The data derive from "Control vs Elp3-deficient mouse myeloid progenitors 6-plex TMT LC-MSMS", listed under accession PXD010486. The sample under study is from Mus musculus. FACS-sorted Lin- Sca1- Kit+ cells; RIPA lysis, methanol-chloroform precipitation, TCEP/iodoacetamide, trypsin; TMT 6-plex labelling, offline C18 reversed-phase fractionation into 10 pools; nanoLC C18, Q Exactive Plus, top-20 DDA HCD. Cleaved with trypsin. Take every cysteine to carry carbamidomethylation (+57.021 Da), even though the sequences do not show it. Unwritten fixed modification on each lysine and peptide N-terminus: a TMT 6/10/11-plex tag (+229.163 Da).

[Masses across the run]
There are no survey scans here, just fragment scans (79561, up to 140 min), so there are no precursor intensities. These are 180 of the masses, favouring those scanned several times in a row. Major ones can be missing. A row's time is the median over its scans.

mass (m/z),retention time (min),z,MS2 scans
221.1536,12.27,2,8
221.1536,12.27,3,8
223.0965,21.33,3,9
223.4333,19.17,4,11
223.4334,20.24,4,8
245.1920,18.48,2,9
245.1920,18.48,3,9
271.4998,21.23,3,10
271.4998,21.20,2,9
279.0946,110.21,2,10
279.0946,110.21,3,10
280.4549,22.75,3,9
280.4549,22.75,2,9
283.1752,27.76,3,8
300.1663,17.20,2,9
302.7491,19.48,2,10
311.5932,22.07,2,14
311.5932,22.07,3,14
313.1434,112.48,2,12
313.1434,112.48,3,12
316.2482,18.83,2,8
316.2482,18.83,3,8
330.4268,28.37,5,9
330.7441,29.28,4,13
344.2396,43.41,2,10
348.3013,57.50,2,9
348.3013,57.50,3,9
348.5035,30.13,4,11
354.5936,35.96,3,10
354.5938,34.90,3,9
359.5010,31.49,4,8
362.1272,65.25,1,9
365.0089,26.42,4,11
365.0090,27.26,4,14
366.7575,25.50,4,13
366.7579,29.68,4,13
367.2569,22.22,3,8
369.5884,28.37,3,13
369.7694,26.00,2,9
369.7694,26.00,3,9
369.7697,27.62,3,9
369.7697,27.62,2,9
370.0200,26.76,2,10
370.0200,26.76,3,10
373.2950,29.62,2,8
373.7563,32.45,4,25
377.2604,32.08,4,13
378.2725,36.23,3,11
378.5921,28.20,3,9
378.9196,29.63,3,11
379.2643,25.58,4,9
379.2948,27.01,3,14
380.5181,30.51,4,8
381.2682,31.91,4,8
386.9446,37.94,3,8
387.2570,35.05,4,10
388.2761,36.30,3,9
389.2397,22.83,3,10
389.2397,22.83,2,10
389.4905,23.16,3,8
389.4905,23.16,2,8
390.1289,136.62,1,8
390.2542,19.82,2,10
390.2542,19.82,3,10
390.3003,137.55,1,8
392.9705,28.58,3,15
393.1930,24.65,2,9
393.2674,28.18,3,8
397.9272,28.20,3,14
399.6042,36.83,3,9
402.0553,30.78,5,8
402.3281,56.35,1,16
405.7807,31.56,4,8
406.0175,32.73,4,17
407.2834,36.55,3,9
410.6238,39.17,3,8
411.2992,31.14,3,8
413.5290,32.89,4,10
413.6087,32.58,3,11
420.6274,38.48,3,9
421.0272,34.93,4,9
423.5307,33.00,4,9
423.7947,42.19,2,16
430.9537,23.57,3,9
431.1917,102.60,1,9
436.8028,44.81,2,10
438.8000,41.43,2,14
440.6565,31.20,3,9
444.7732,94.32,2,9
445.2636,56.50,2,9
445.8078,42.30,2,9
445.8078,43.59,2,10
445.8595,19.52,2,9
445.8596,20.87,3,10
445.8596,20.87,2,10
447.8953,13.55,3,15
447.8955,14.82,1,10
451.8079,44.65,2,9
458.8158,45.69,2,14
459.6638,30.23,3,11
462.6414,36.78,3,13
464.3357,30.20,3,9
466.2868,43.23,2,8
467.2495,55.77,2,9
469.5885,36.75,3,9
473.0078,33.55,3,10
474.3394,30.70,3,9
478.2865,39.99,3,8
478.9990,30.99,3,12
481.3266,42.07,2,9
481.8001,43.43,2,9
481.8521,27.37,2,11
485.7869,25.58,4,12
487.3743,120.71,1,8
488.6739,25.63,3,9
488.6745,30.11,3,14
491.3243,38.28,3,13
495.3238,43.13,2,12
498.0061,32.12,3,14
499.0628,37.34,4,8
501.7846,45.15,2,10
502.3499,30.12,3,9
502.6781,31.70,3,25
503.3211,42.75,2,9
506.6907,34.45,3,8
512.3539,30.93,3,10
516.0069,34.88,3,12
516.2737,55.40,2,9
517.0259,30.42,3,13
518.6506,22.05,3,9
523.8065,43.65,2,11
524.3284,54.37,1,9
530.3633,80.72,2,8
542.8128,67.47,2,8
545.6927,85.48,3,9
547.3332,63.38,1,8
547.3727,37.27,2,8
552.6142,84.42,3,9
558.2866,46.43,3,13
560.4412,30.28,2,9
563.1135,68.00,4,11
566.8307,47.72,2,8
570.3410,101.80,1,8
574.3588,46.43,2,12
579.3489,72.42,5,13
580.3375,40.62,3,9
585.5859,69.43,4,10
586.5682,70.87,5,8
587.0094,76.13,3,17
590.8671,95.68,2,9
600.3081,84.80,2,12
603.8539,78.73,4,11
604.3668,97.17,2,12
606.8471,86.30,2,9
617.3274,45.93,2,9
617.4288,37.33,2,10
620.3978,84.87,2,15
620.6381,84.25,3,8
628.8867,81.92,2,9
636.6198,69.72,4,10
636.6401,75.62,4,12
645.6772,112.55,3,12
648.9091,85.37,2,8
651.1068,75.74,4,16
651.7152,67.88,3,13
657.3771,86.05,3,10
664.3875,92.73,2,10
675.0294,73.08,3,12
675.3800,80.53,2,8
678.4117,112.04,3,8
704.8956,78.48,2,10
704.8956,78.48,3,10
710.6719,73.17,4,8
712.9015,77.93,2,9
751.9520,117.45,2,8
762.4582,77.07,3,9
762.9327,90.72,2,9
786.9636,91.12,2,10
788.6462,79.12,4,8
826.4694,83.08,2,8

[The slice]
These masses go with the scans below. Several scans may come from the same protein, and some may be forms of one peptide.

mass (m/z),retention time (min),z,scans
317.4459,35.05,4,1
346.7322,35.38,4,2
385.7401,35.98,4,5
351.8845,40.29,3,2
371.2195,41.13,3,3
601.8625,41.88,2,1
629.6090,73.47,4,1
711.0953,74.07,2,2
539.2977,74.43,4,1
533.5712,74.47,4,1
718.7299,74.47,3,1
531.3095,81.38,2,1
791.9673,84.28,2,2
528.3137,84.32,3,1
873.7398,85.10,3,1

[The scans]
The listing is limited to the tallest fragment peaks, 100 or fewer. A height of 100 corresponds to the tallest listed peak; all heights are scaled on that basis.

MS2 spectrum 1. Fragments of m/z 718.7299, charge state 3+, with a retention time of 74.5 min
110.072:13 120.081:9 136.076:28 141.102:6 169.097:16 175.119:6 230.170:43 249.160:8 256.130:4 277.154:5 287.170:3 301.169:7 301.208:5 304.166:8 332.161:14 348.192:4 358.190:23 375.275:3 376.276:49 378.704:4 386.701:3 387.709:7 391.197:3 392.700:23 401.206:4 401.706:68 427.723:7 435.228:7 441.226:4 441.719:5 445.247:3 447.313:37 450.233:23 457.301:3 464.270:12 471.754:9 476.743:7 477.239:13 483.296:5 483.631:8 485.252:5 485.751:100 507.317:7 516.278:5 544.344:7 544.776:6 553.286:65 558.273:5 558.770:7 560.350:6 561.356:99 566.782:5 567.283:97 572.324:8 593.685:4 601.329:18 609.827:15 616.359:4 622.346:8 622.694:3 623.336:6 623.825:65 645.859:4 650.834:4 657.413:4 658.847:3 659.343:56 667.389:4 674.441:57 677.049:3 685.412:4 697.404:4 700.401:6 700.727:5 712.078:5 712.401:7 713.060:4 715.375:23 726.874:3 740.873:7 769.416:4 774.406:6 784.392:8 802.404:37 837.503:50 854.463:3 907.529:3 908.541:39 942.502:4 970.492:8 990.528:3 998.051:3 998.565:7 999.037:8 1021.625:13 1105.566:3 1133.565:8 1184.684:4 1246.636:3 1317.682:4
Possible identities: {"AYHNSPAYLAYINAK": "confident, 99%"}
Protein: SWI/SNF-related matrix-associated actin-dependent regulator of chromatin subfamily E member 1 (Smarce1, O54941)
Peaks accounted for:
H immonium 110.072
Y immonium 136.076
int(PA-CO) 141.102
int(PA) 169.097
tag ion 230.170
int(YL-CO) 249.160
int(SPA) 256.130
int(YL) 277.154
b3++ 301.169
b1 301.208
int(PAY) 332.161
int(AYL) 348.192
b4++ 358.190
y1 376.276
int(YIN) 391.197
b5-H2O++ 392.700
b5++ 401.706
b6-H2O++ 441.226
b6-NH3++ 441.719
int(PAYL) 445.247
y2 447.313
b6++ 450.233
b2 464.270
b7-H2O++ 476.743
b7-NH3++ 477.239
b7++ 485.751
int(PAYLA) 516.278
b8-H2O++ 558.273
b8-NH3++ 558.770
y3 561.356
b8++ 567.283
b3 601.329
b9++ 623.825
b10-NH3++ 650.834
y4-NH3 657.413
b10++ 659.343
y4 674.441
precursor-NH3+++ 713.060
b4 715.375
b11++ 740.873
a5 774.406
b5-H2O 784.392
b5 802.404
y5 837.503
y6 908.541
a7 942.502
b7 970.492
y7 1021.625
a8 1105.566
b8 1133.565
y8 1184.684
b9 1246.636
b10 1317.682

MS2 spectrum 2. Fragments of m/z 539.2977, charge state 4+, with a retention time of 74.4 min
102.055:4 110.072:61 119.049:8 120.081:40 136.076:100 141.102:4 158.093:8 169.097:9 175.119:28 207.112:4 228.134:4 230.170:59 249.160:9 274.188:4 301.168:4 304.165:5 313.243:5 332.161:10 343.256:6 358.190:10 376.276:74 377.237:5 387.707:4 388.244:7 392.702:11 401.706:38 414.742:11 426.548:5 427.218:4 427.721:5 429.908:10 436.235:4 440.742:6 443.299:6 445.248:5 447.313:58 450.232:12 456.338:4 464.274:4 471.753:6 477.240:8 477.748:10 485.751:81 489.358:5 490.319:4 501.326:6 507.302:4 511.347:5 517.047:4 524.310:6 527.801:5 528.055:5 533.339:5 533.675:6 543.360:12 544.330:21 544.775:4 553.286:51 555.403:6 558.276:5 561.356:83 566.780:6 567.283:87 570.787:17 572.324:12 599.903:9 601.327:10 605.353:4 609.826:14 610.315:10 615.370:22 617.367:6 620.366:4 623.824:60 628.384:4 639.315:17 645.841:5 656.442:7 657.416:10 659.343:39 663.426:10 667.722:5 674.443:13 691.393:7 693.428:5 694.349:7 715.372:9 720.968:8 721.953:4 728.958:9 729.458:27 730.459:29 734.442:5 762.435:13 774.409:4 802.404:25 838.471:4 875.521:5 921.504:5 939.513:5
Same neutral mass as scan 1, in a different charge state and at about the same time. The peaks in common include that scan's b7++, b8++, b9++, b10++, y1, y2, y3 and y4.
Possible identities: {"AYHNSPAYLAYINAK": "confident, 99%"}
Protein: SWI/SNF-related matrix-associated actin-dependent regulator of chromatin subfamily E member 1 (Smarce1, O54941)
Peaks accounted for:
H immonium 110.072
Y immonium 136.076
int(PA-CO) 141.102
int(PA) 169.097
int(IN) 228.134
tag ion 230.170
b3++ 301.168
int(PAY) 332.161
b4++ 358.190
y1 376.276
b5-H2O++ 392.702
b5++ 401.706
y2 447.313
b6++ 450.232
b2 464.274
b7-NH3++ 477.240
b7++ 485.751
y3-NH3 544.330
b8-H2O++ 558.276
y3 561.356
b8++ 567.283
b3 601.327
b9++ 623.824
y4-NH3 657.416
b10++ 659.343
y4 674.443
b4 715.372
a5 774.409
b5 802.404

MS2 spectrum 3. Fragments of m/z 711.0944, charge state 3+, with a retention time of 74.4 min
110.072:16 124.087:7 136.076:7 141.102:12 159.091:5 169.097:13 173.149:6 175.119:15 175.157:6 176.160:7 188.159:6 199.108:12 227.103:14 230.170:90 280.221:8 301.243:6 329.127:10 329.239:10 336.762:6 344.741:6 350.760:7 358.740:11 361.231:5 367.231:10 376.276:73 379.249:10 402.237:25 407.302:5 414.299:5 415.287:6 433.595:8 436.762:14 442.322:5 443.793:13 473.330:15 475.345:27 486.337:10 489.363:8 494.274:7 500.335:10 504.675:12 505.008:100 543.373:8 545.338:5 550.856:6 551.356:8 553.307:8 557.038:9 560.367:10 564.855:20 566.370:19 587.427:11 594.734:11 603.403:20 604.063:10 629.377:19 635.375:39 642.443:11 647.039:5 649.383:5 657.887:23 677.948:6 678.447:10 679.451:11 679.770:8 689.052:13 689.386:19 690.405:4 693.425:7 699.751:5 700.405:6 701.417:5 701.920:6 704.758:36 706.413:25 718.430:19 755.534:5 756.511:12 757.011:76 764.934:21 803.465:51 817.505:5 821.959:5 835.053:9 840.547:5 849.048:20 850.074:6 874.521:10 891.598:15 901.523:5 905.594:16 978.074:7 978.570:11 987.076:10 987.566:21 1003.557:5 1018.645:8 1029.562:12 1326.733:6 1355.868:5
Possible identities: {"KELGLEEGVDNLK": "confident, 99%"}
Protein: DnaJ homolog subfamily C member 9 (Dnajc9, Q91WN1)
Peaks accounted for:
tag ion 230.170
b2++ 358.740
y1 376.276
b3++ 415.287
b4++ 443.793
y2 489.363
b5++ 500.335
b6++ 564.855
b1 587.427
y3 603.403
b7++ 629.377
b8++ 657.887
y4 718.430
b10++ 764.934
y5 817.505
b11++ 821.959
y6 874.521
y7 1003.557

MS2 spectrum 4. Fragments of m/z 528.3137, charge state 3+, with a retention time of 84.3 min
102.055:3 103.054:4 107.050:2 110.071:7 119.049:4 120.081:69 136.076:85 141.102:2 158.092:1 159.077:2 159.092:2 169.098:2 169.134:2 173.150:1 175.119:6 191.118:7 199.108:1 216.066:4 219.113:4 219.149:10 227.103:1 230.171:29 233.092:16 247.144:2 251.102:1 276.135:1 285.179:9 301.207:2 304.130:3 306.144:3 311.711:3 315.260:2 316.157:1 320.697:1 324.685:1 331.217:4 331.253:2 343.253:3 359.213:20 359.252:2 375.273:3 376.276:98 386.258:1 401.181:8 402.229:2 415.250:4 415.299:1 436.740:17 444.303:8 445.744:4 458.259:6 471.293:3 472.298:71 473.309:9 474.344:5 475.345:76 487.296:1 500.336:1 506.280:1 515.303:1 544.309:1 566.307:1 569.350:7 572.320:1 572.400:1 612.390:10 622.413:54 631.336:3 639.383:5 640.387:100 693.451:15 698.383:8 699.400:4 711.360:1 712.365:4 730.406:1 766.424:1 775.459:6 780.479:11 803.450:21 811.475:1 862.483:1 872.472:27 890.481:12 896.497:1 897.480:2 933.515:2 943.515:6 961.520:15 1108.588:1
Possible identities: {"EIPAYSAFVK": "confident, 99%"}
Protein: DnaJ homolog subfamily C member 9 (Dnajc9, Q91WN1)
Peaks accounted for:
E immonium 102.055
F immonium 120.081
Y immonium 136.076
int(PA-CO) 141.102
int(SA) 159.077
int(PA) 169.098
int(AF-CO) 191.118
int(AF) 219.113
int(FV-CO) 219.149
tag ion 230.171
int(YS-H2O) 233.092
int(FV) 247.144
int(YS) 251.102
int(SAF) 306.144
y3++ 311.711
a1 331.217
b1 359.213
y1-NH3 359.252
y1 376.276
a2 444.303
b2 472.298
y2 475.345
b3 569.350
a4 612.390
y3 622.413
b4 640.387
y4 693.451
a5 775.459
y5 780.479
b5 803.450
a6 862.483
b6-H2O 872.472
b6 890.481
b7-H2O 943.515
b7 961.520
b8 1108.588

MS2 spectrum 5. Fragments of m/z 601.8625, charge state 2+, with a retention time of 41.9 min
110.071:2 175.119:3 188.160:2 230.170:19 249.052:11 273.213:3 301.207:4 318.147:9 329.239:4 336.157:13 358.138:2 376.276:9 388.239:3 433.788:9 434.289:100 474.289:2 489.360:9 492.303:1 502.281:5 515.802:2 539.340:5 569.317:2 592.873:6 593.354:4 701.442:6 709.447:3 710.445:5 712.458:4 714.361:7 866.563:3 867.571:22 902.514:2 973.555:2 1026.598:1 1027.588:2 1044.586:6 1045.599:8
Possible identities: {"ASNPDLK": "confident, 98%"}
Protein: SWI/SNF-related matrix-associated actin-dependent regulator of chromatin subfamily E member 1 (Smarce1, O54941)
Peaks accounted for:
tag ion 230.170
a1 273.213
b1 301.207
y1 376.276
b2 388.239
a3 474.289
y2 489.360
b3 502.281
precursor-NH3++ 593.354
y4 701.442
b5 714.361
y6 902.514

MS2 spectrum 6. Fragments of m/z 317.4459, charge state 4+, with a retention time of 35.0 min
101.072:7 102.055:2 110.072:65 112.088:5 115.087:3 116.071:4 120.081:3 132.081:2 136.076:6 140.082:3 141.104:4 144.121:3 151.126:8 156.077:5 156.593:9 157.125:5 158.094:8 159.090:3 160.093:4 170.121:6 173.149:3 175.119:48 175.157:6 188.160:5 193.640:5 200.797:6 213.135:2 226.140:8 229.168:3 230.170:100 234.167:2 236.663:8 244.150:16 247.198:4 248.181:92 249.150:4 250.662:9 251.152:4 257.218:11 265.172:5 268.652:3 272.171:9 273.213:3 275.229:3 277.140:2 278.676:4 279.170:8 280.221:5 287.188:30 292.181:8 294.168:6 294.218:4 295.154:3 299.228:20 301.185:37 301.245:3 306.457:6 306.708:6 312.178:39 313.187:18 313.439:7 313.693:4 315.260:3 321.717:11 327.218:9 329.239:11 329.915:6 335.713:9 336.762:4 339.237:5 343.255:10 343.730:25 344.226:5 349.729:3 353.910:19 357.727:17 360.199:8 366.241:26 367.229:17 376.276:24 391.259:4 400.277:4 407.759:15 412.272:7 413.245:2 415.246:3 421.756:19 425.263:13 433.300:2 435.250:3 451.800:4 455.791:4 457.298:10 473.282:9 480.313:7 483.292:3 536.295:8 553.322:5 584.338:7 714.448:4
Possible identities: {"RNTLQLHR": "confident, 99%"}
Protein: Large ribosomal subunit protein eL15 (Rpl15, Q9CZM2)
Peaks accounted for:
Q immonium 101.072
H immonium 110.072
R-NH3 immonium 112.088
y2++ 156.593
y1-NH3 158.094
y1 175.119
b1++ 193.640
y3++ 213.135
tag ion 230.170
b2++ 250.662
y4-NH3++ 268.652
b3-H2O++ 292.181
y2-H2O 294.168
y2-NH3 295.154
b3++ 301.185
y2 312.178
precursor-NH3++++ 313.187
precursor-NH3++++ iso1 313.439
precursor-NH3++++ iso2 313.693
b4++ 357.727
b5-NH3++ 413.245
b5++ 421.756
y3 425.263
b2-NH3 483.292
y4-NH3 536.295
y4 553.322
b3-NH3 584.338
b4 714.448

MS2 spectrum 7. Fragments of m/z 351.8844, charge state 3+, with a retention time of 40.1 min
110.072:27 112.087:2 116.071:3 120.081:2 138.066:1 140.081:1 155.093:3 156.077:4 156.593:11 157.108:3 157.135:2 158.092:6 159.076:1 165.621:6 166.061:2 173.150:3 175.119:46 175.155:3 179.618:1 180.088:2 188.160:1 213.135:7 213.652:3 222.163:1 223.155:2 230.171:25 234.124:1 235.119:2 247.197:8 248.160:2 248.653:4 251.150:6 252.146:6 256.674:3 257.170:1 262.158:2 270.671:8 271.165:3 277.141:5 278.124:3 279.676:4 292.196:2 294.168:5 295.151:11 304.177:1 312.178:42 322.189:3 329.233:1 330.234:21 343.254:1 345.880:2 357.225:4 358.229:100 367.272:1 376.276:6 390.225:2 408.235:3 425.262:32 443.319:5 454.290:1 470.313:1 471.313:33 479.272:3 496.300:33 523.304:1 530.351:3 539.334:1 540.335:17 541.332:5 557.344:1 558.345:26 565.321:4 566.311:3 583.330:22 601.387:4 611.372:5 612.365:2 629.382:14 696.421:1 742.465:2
Possible identities: {"QLSALHR": "confident, 99%"}
Protein: Large ribosomal subunit protein eL15 (Rpl15, Q9CZM2)
Peaks accounted for:
H immonium 110.072
R-NH3 immonium 112.087
y2++ 156.593
y1-H2O 157.108
y1-NH3 158.092
int(SA) 159.076
y1 175.119
y3++ 213.135
int(LH-CO) 223.155
tag ion 230.171
y4++ 248.653
int(LH) 251.150
y2-H2O 294.168
y2-NH3 295.151
y2 312.178
int(ALH) 322.189
a1 330.234
precursor-H2O+++ 345.880
b1 358.229
y3-NH3 408.235
y3 425.262
a2 443.319
b2-NH3 454.290
b2 471.313
y4-NH3 479.272
y4 496.300
a3 530.351
b3-H2O 540.335
b3 558.345
y5-H2O 565.321
y5-NH3 566.311
y5 583.330
a4 601.387
b4-H2O 611.372
b4 629.382
y6 696.421
b5 742.465

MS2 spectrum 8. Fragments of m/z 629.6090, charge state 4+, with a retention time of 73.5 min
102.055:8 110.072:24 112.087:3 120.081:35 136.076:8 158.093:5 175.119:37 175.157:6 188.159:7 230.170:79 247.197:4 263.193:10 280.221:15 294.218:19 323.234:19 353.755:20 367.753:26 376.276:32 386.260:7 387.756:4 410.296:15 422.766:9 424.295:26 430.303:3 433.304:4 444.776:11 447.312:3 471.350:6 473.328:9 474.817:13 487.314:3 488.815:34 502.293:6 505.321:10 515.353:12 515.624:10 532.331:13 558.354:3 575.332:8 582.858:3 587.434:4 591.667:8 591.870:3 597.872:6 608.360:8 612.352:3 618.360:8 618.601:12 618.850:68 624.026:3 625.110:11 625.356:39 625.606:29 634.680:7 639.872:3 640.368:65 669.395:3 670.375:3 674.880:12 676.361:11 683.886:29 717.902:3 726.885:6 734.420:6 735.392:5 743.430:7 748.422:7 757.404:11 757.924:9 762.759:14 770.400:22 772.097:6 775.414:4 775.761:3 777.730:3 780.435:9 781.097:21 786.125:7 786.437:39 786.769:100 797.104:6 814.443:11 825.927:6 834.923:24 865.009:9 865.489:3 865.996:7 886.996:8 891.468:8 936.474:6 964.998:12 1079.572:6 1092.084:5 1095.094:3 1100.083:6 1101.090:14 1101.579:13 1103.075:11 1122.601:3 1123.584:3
Possible identities: {"KFLESTDSFNNELKR": "confident, 99%"}
Protein: SWI/SNF-related matrix-associated actin-dependent regulator of chromatin subfamily E member 1 (Smarce1, O54941)
Peaks accounted for:
E immonium 102.055
R-NH3 immonium 112.087
F immonium 120.081
y1-NH3 158.093
y1 175.119
tag ion 230.170
b1++ 294.218
y3++ 323.234
b2++ 367.753
y4++ 387.756
b3++ 424.295
y5++ 444.776
int(LK) 471.350
b4++ 488.815
y2-NH3 515.353
b5++ 532.331
y7++ 575.332
b6++ 582.858
b1 587.434
y8++ 618.850
precursor-H2O++++ 625.110
precursor-NH3++++ 625.356
precursor-NH3++++ iso1 625.606
b7++ 640.368
b8-H2O++ 674.880
y9++ 676.361
b8++ 683.886
y10++ 726.885
b9-H2O++ 748.422
y11++ 770.400
b14+++ 781.097
b10++ 814.443
y12-H2O++ 825.927
y12++ 834.923
y13++ 891.468
y14++ 964.998

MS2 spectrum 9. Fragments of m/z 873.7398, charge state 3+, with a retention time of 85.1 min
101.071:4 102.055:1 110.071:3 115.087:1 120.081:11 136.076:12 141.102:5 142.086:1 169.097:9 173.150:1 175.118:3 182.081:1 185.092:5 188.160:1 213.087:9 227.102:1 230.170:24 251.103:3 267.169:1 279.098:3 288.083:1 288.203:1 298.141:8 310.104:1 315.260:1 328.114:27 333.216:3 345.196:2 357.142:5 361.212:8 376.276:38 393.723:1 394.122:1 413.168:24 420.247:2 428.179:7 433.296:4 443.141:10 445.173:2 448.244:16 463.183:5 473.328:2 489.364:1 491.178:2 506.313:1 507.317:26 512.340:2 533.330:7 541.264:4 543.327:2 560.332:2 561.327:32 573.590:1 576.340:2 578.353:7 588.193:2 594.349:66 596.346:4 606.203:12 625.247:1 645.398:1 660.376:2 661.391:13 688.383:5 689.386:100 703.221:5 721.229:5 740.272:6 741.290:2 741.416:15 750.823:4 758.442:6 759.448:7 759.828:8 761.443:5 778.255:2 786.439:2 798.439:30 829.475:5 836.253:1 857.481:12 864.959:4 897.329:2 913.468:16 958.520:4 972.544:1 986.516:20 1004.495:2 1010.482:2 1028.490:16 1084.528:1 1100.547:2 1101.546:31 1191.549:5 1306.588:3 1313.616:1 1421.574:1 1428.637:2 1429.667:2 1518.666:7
Possible identities: {"MSIQPAEDPDDYDDGFSMK": "confident, 99%"}
Protein: SWI/SNF-related matrix-associated actin-dependent regulator of chromatin subfamily E member 1 (Smarce1, O54941)
Peaks accounted for:
Q immonium 101.071
E immonium 102.055
F immonium 120.081
Y immonium 136.076
int(PA-CO) 141.102
int(PA) 169.097
int(DP-CO) 185.092
int(DP) 213.087
tag ion 230.170
int(DY-CO) 251.103
int(DY) 279.098
int(DDG) 288.083
int(PAE) 298.141
int(DPD) 328.114
a1 333.216
b1 361.212
y1 376.276
int(DDY) 394.122
int(PAED) 413.168
a2 420.247
int(DPDD) 443.141
b2 448.244
int(PDDY) 491.178
y2 507.317
a3 533.330
b3 561.327
y3-H2O 576.340
y3 594.349
int(PDDYD) 606.203
int(PAEDPD) 625.247
a4 661.391
b4 689.386
int(PDDYDD) 721.229
y4 741.416
y11-H2O++ 750.823
a5 758.442
y11++ 759.828
b5 786.439
y5 798.439
b6 857.481
y6 913.468
a7 958.520
b7 986.516
y7-H2O 1010.482
y7 1028.490
b8-NH3 1084.528
b8 1101.546
y8 1191.549
y9 1306.588
b10 1313.616
b11 1428.637
y11 1518.666

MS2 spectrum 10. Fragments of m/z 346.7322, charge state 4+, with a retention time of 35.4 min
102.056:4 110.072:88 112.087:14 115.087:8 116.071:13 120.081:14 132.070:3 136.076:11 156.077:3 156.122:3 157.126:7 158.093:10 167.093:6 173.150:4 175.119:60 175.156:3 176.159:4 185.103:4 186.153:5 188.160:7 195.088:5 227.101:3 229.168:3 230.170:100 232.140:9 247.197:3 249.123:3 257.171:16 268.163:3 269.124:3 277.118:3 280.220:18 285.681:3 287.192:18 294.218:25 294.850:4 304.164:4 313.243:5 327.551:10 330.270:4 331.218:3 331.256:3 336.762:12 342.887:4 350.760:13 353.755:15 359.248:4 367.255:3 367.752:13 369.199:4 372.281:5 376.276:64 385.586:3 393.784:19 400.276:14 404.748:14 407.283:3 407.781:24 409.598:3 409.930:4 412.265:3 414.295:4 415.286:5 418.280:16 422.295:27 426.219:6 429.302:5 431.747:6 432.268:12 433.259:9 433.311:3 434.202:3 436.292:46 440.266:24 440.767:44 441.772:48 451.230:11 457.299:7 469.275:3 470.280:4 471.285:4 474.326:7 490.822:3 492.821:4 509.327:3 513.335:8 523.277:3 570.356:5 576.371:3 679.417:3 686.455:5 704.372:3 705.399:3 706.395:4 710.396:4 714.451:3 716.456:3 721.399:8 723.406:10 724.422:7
Possible identities: {"GLGKGHK": "confident, 99%"}
Protein: Large ribosomal subunit protein eL15 (Rpl15, Q9CZM2)
Peaks accounted for:
H immonium 110.072
tag ion 230.170
y2++ 257.171
y3++ 285.681
b1 287.192
y1-NH3 359.248
a2 372.281
y1 376.276
b2 400.276
b4++ 407.781
a3 429.302
b5++ 436.292
b3 457.299
y5++ 492.821
y2 513.335
y3 570.356

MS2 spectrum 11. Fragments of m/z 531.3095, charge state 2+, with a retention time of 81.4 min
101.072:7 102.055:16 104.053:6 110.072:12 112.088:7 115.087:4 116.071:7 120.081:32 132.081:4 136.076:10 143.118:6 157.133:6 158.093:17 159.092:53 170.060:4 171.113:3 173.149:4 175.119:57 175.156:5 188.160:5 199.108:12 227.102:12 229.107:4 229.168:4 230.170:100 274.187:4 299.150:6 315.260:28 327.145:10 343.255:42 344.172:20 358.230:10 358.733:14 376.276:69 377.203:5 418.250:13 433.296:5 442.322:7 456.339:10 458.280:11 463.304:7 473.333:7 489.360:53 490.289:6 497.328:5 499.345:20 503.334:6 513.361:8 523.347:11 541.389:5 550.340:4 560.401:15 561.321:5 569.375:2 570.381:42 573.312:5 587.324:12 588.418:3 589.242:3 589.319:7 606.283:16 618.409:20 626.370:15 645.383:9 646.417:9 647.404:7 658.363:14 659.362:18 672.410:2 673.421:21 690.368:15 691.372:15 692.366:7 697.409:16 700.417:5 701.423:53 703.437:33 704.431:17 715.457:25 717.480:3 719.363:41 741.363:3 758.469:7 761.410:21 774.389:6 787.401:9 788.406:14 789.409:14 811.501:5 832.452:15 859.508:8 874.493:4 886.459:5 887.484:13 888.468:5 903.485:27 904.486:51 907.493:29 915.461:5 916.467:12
Possible identities: {"IIGGMWR": "confident, 98%"}
Protein: SWI/SNF-related matrix-associated actin-dependent regulator of chromatin subfamily E member 1 (Smarce1, O54941)
Peaks accounted for:
M immonium 104.053
R-NH3 immonium 112.088
y1-NH3 158.093
W immonium 159.092
y1 175.119
tag ion 230.170
a1 315.260
b1 343.255
y2-NH3 344.172
b2 456.339
b3 513.361
b4 570.381
y5 606.283
b5 701.423
y6 719.363
Further peaks fit a co-eluting peptide: M[Oxidation]IAEAIPELK (3+, m/z 530.32): y1 376.276, y2 489.360, b2 490.289, b4 690.368, y4 715.457, b5 761.410, b6 874.493

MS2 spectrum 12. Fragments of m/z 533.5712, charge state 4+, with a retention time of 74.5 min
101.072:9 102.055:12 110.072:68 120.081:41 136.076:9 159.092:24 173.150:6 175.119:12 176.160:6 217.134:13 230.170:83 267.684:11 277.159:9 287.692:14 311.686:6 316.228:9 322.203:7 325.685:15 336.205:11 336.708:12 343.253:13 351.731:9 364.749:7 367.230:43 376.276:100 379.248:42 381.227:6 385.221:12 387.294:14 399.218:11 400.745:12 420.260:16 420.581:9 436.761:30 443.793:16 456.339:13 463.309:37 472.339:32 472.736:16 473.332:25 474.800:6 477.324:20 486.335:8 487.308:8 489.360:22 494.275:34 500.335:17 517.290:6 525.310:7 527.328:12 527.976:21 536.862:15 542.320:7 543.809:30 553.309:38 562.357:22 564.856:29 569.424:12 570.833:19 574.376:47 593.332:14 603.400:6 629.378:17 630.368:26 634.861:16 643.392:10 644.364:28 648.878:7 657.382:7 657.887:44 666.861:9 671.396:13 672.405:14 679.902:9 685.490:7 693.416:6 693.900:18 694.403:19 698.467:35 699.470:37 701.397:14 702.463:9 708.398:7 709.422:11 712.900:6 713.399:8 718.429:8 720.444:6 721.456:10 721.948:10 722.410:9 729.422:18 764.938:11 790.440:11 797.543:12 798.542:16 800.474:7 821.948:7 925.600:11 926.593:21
Same neutral mass as scan 3, in a different charge state and at about the same time. The peaks in common include scan 3's b6++, b7++, b8++, b10++, y1, y2, y3 and y4.
Possible identities: {"KELGLEEGVDNLK": "confident, 99%"}
Protein: DnaJ homolog subfamily C member 9 (Dnajc9, Q91WN1)
Peaks accounted for:
E immonium 102.055
tag ion 230.170
y1 376.276
y5-NH3++ 400.745
b4++ 443.793
y2 489.360
b5++ 500.335
b6++ 564.856
y3 603.400
b7++ 629.378
b8-H2O++ 648.878
b8++ 657.887
b2-H2O 698.467
y4-NH3 701.397
y11++ 708.398
y4 718.429
b10++ 764.938
y5-NH3 800.474

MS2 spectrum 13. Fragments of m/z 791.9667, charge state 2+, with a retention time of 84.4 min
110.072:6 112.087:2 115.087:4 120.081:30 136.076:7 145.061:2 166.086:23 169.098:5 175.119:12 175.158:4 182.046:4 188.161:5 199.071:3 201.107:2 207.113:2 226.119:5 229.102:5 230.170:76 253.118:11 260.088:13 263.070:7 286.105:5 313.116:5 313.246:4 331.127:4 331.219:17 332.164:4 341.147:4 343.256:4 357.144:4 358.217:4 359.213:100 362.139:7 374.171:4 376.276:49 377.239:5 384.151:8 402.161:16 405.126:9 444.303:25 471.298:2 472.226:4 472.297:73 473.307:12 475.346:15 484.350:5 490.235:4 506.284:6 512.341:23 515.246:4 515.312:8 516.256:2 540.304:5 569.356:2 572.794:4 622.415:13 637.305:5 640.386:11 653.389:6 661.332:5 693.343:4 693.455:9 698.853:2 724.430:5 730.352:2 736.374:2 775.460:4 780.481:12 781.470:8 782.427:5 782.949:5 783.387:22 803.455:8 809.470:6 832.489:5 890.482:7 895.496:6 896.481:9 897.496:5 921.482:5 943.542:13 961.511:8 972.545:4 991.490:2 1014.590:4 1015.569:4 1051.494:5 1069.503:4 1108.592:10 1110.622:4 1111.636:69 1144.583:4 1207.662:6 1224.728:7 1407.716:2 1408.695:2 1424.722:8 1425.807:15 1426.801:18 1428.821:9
Same neutral mass as scan 4, in a different charge state and at about the same time. Recurring here: scan 4's b6, b7, b8, y1, y2, y3, y4 and y5.
Possible identities: {"EIPAYSAFVK": "confident, 99%"}
Protein: DnaJ homolog subfamily C member 9 (Dnajc9, Q91WN1)
Peaks accounted for:
F immonium 120.081
Y immonium 136.076
int(PA) 169.098
tag ion 230.170
a1 331.219
int(PAY) 332.164
b1 359.213
y1 376.276
a2 444.303
b2 472.297
y2 475.346
b3 569.356
y3 622.415
b4 640.386
y4 693.455
a5 775.460
y5 780.481
precursor-H2O++ 782.949
b5 803.455
b6 890.482
y6 943.542
b7 961.511
y7 1014.590
b8 1108.592
y8 1111.636
b9 1207.662
y9 1224.728

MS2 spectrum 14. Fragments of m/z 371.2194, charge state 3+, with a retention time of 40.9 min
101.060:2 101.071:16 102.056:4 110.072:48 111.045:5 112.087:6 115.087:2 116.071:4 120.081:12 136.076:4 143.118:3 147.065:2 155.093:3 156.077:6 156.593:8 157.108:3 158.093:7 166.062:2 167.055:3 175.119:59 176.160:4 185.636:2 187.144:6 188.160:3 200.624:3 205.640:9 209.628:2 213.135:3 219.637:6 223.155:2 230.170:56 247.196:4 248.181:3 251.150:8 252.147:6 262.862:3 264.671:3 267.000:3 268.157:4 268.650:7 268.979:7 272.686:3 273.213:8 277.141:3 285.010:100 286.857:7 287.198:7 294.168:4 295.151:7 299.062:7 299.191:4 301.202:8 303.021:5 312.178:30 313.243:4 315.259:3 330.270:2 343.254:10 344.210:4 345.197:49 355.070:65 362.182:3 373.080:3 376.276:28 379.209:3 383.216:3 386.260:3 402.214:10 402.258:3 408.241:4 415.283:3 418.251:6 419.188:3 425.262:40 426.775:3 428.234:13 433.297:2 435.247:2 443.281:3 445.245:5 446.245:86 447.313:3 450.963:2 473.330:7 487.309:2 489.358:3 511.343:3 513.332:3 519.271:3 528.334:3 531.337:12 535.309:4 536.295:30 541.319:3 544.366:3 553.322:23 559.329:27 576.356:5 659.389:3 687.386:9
Compared with scan 6, this peptide measures about 155.12 Da lighter. Shared peaks include that scan's y1, y2, y2++, y3, y3++ and y4. Shifted by that mass: scan 6's b4 to 559.329 (b3 here).
Possible identities: {"N[Deamidated]TLQLHR": "confident, 99%"}
Protein: Large ribosomal subunit protein eL15 (Rpl15, Q9CZM2)
Peaks accounted for:
Q immonium 101.071
H immonium 110.072
R-NH3 immonium 112.087
y2++ 156.593
y1-H2O 157.108
y1-NH3 158.093
y1 175.119
y3++ 213.135
int(LH-CO) 223.155
tag ion 230.170
int(LH) 251.150
y4-NH3++ 268.650
y2-H2O 294.168
y2-NH3 295.151
y2 312.178
b1 345.197
int(QLH) 379.209
a2 418.251
y3 425.262
b2-H2O 428.234
b2 446.245
a3 531.337
y4-H2O 535.309
y4-NH3 536.295
b3-H2O 541.319
y4 553.322
b3 559.329
a4 659.389
b4 687.386

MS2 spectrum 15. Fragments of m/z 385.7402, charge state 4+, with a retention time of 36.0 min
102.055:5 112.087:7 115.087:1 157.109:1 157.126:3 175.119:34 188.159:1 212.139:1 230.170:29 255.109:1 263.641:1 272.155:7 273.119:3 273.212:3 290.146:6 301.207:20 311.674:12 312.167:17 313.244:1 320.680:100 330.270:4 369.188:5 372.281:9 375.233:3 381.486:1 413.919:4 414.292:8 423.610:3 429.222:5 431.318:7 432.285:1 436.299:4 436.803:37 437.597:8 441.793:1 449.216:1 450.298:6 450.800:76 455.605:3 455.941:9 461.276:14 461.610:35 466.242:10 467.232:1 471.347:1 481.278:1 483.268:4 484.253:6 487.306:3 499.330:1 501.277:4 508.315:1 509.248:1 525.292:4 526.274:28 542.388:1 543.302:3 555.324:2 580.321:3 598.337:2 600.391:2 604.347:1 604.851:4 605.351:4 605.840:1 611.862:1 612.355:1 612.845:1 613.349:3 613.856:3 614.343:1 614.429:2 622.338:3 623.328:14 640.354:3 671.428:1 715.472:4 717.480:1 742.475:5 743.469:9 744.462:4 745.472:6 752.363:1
Possible identities: {"ALKEPPRDR": "confident, 99%"}
Protein: Large ribosomal subunit protein uL11 (Rpl12, P35979)
Peaks accounted for:
E immonium 102.055
R-NH3 immonium 112.087
y1-H2O 157.109
y1 175.119
tag ion 230.170
y4-NH3++ 263.641
y4++ 272.155
y2-NH3 273.119
a1 273.212
y2 290.146
b1 301.207
y5-H2O++ 311.674
y5-NH3++ 312.167
y5++ 320.680
int(PRD) 369.188
precursor-NH3++++ 381.486
y8+++ 413.919
b2 414.292
y3-NH3 429.222
b4-H2O++ 441.793
b4++ 450.800
int(PPRD) 466.242
int(LK) 471.347
int(KE) 487.306
b5++ 499.330
y4-H2O 525.292
y4-NH3 526.274
y4 543.302
y7-NH3++ 555.324
int(LKE) 600.391
y8-NH3++ 611.862
y5-H2O 622.338
y5-NH3 623.328
y5 640.354
y6-NH3 752.363

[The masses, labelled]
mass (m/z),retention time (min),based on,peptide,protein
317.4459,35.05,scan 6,RNTLQLHR,Rpl15
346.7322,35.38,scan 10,GLGKGHK,Rpl15
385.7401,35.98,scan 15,ALKEPPRDR,Rpl12
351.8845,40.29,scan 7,QLSALHR,Rpl15
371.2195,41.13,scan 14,N[Deamidated]TLQLHR,Rpl15
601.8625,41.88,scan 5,ASNPDLK,Smarce1
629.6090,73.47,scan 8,KFLESTDSFNNELKR,Smarce1
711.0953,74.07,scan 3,KELGLEEGVDNLK,Dnajc9
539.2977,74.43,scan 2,AYHNSPAYLAYINAK,Smarce1
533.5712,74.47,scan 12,KELGLEEGVDNLK,Dnajc9
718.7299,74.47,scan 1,AYHNSPAYLAYINAK,Smarce1
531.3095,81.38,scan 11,IIGGMWR,Smarce1
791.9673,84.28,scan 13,EIPAYSAFVK,Dnajc9
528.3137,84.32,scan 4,EIPAYSAFVK,Dnajc9
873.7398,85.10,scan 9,MSIQPAEDPDDYDDGFSMK,Smarce1

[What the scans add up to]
- Scans 1, 2, 5, 8, 9 and 11: 5 peptides of SWI/SNF-related matrix-associated actin-dependent regulator of chromatin subfamily E member 1 (Smarce1, O54941). These scans cover residues 86-92, 99-105, 132-146, 171-189 and 258-272 of its 411 residues.
- Scans 3, 4, 12 and 13: 2 peptides of DnaJ homolog subfamily C member 9 (Dnajc9, Q91WN1). These scans cover residues 171-180 and 205-217 of its 259 residues.
- Scans 6, 7, 10 and 14: 4 peptides of Large ribosomal subunit protein eL15 (Rpl15, Q9CZM2). These scans cover residues 32-38, 173-179 and 195-202 of its 204 residues.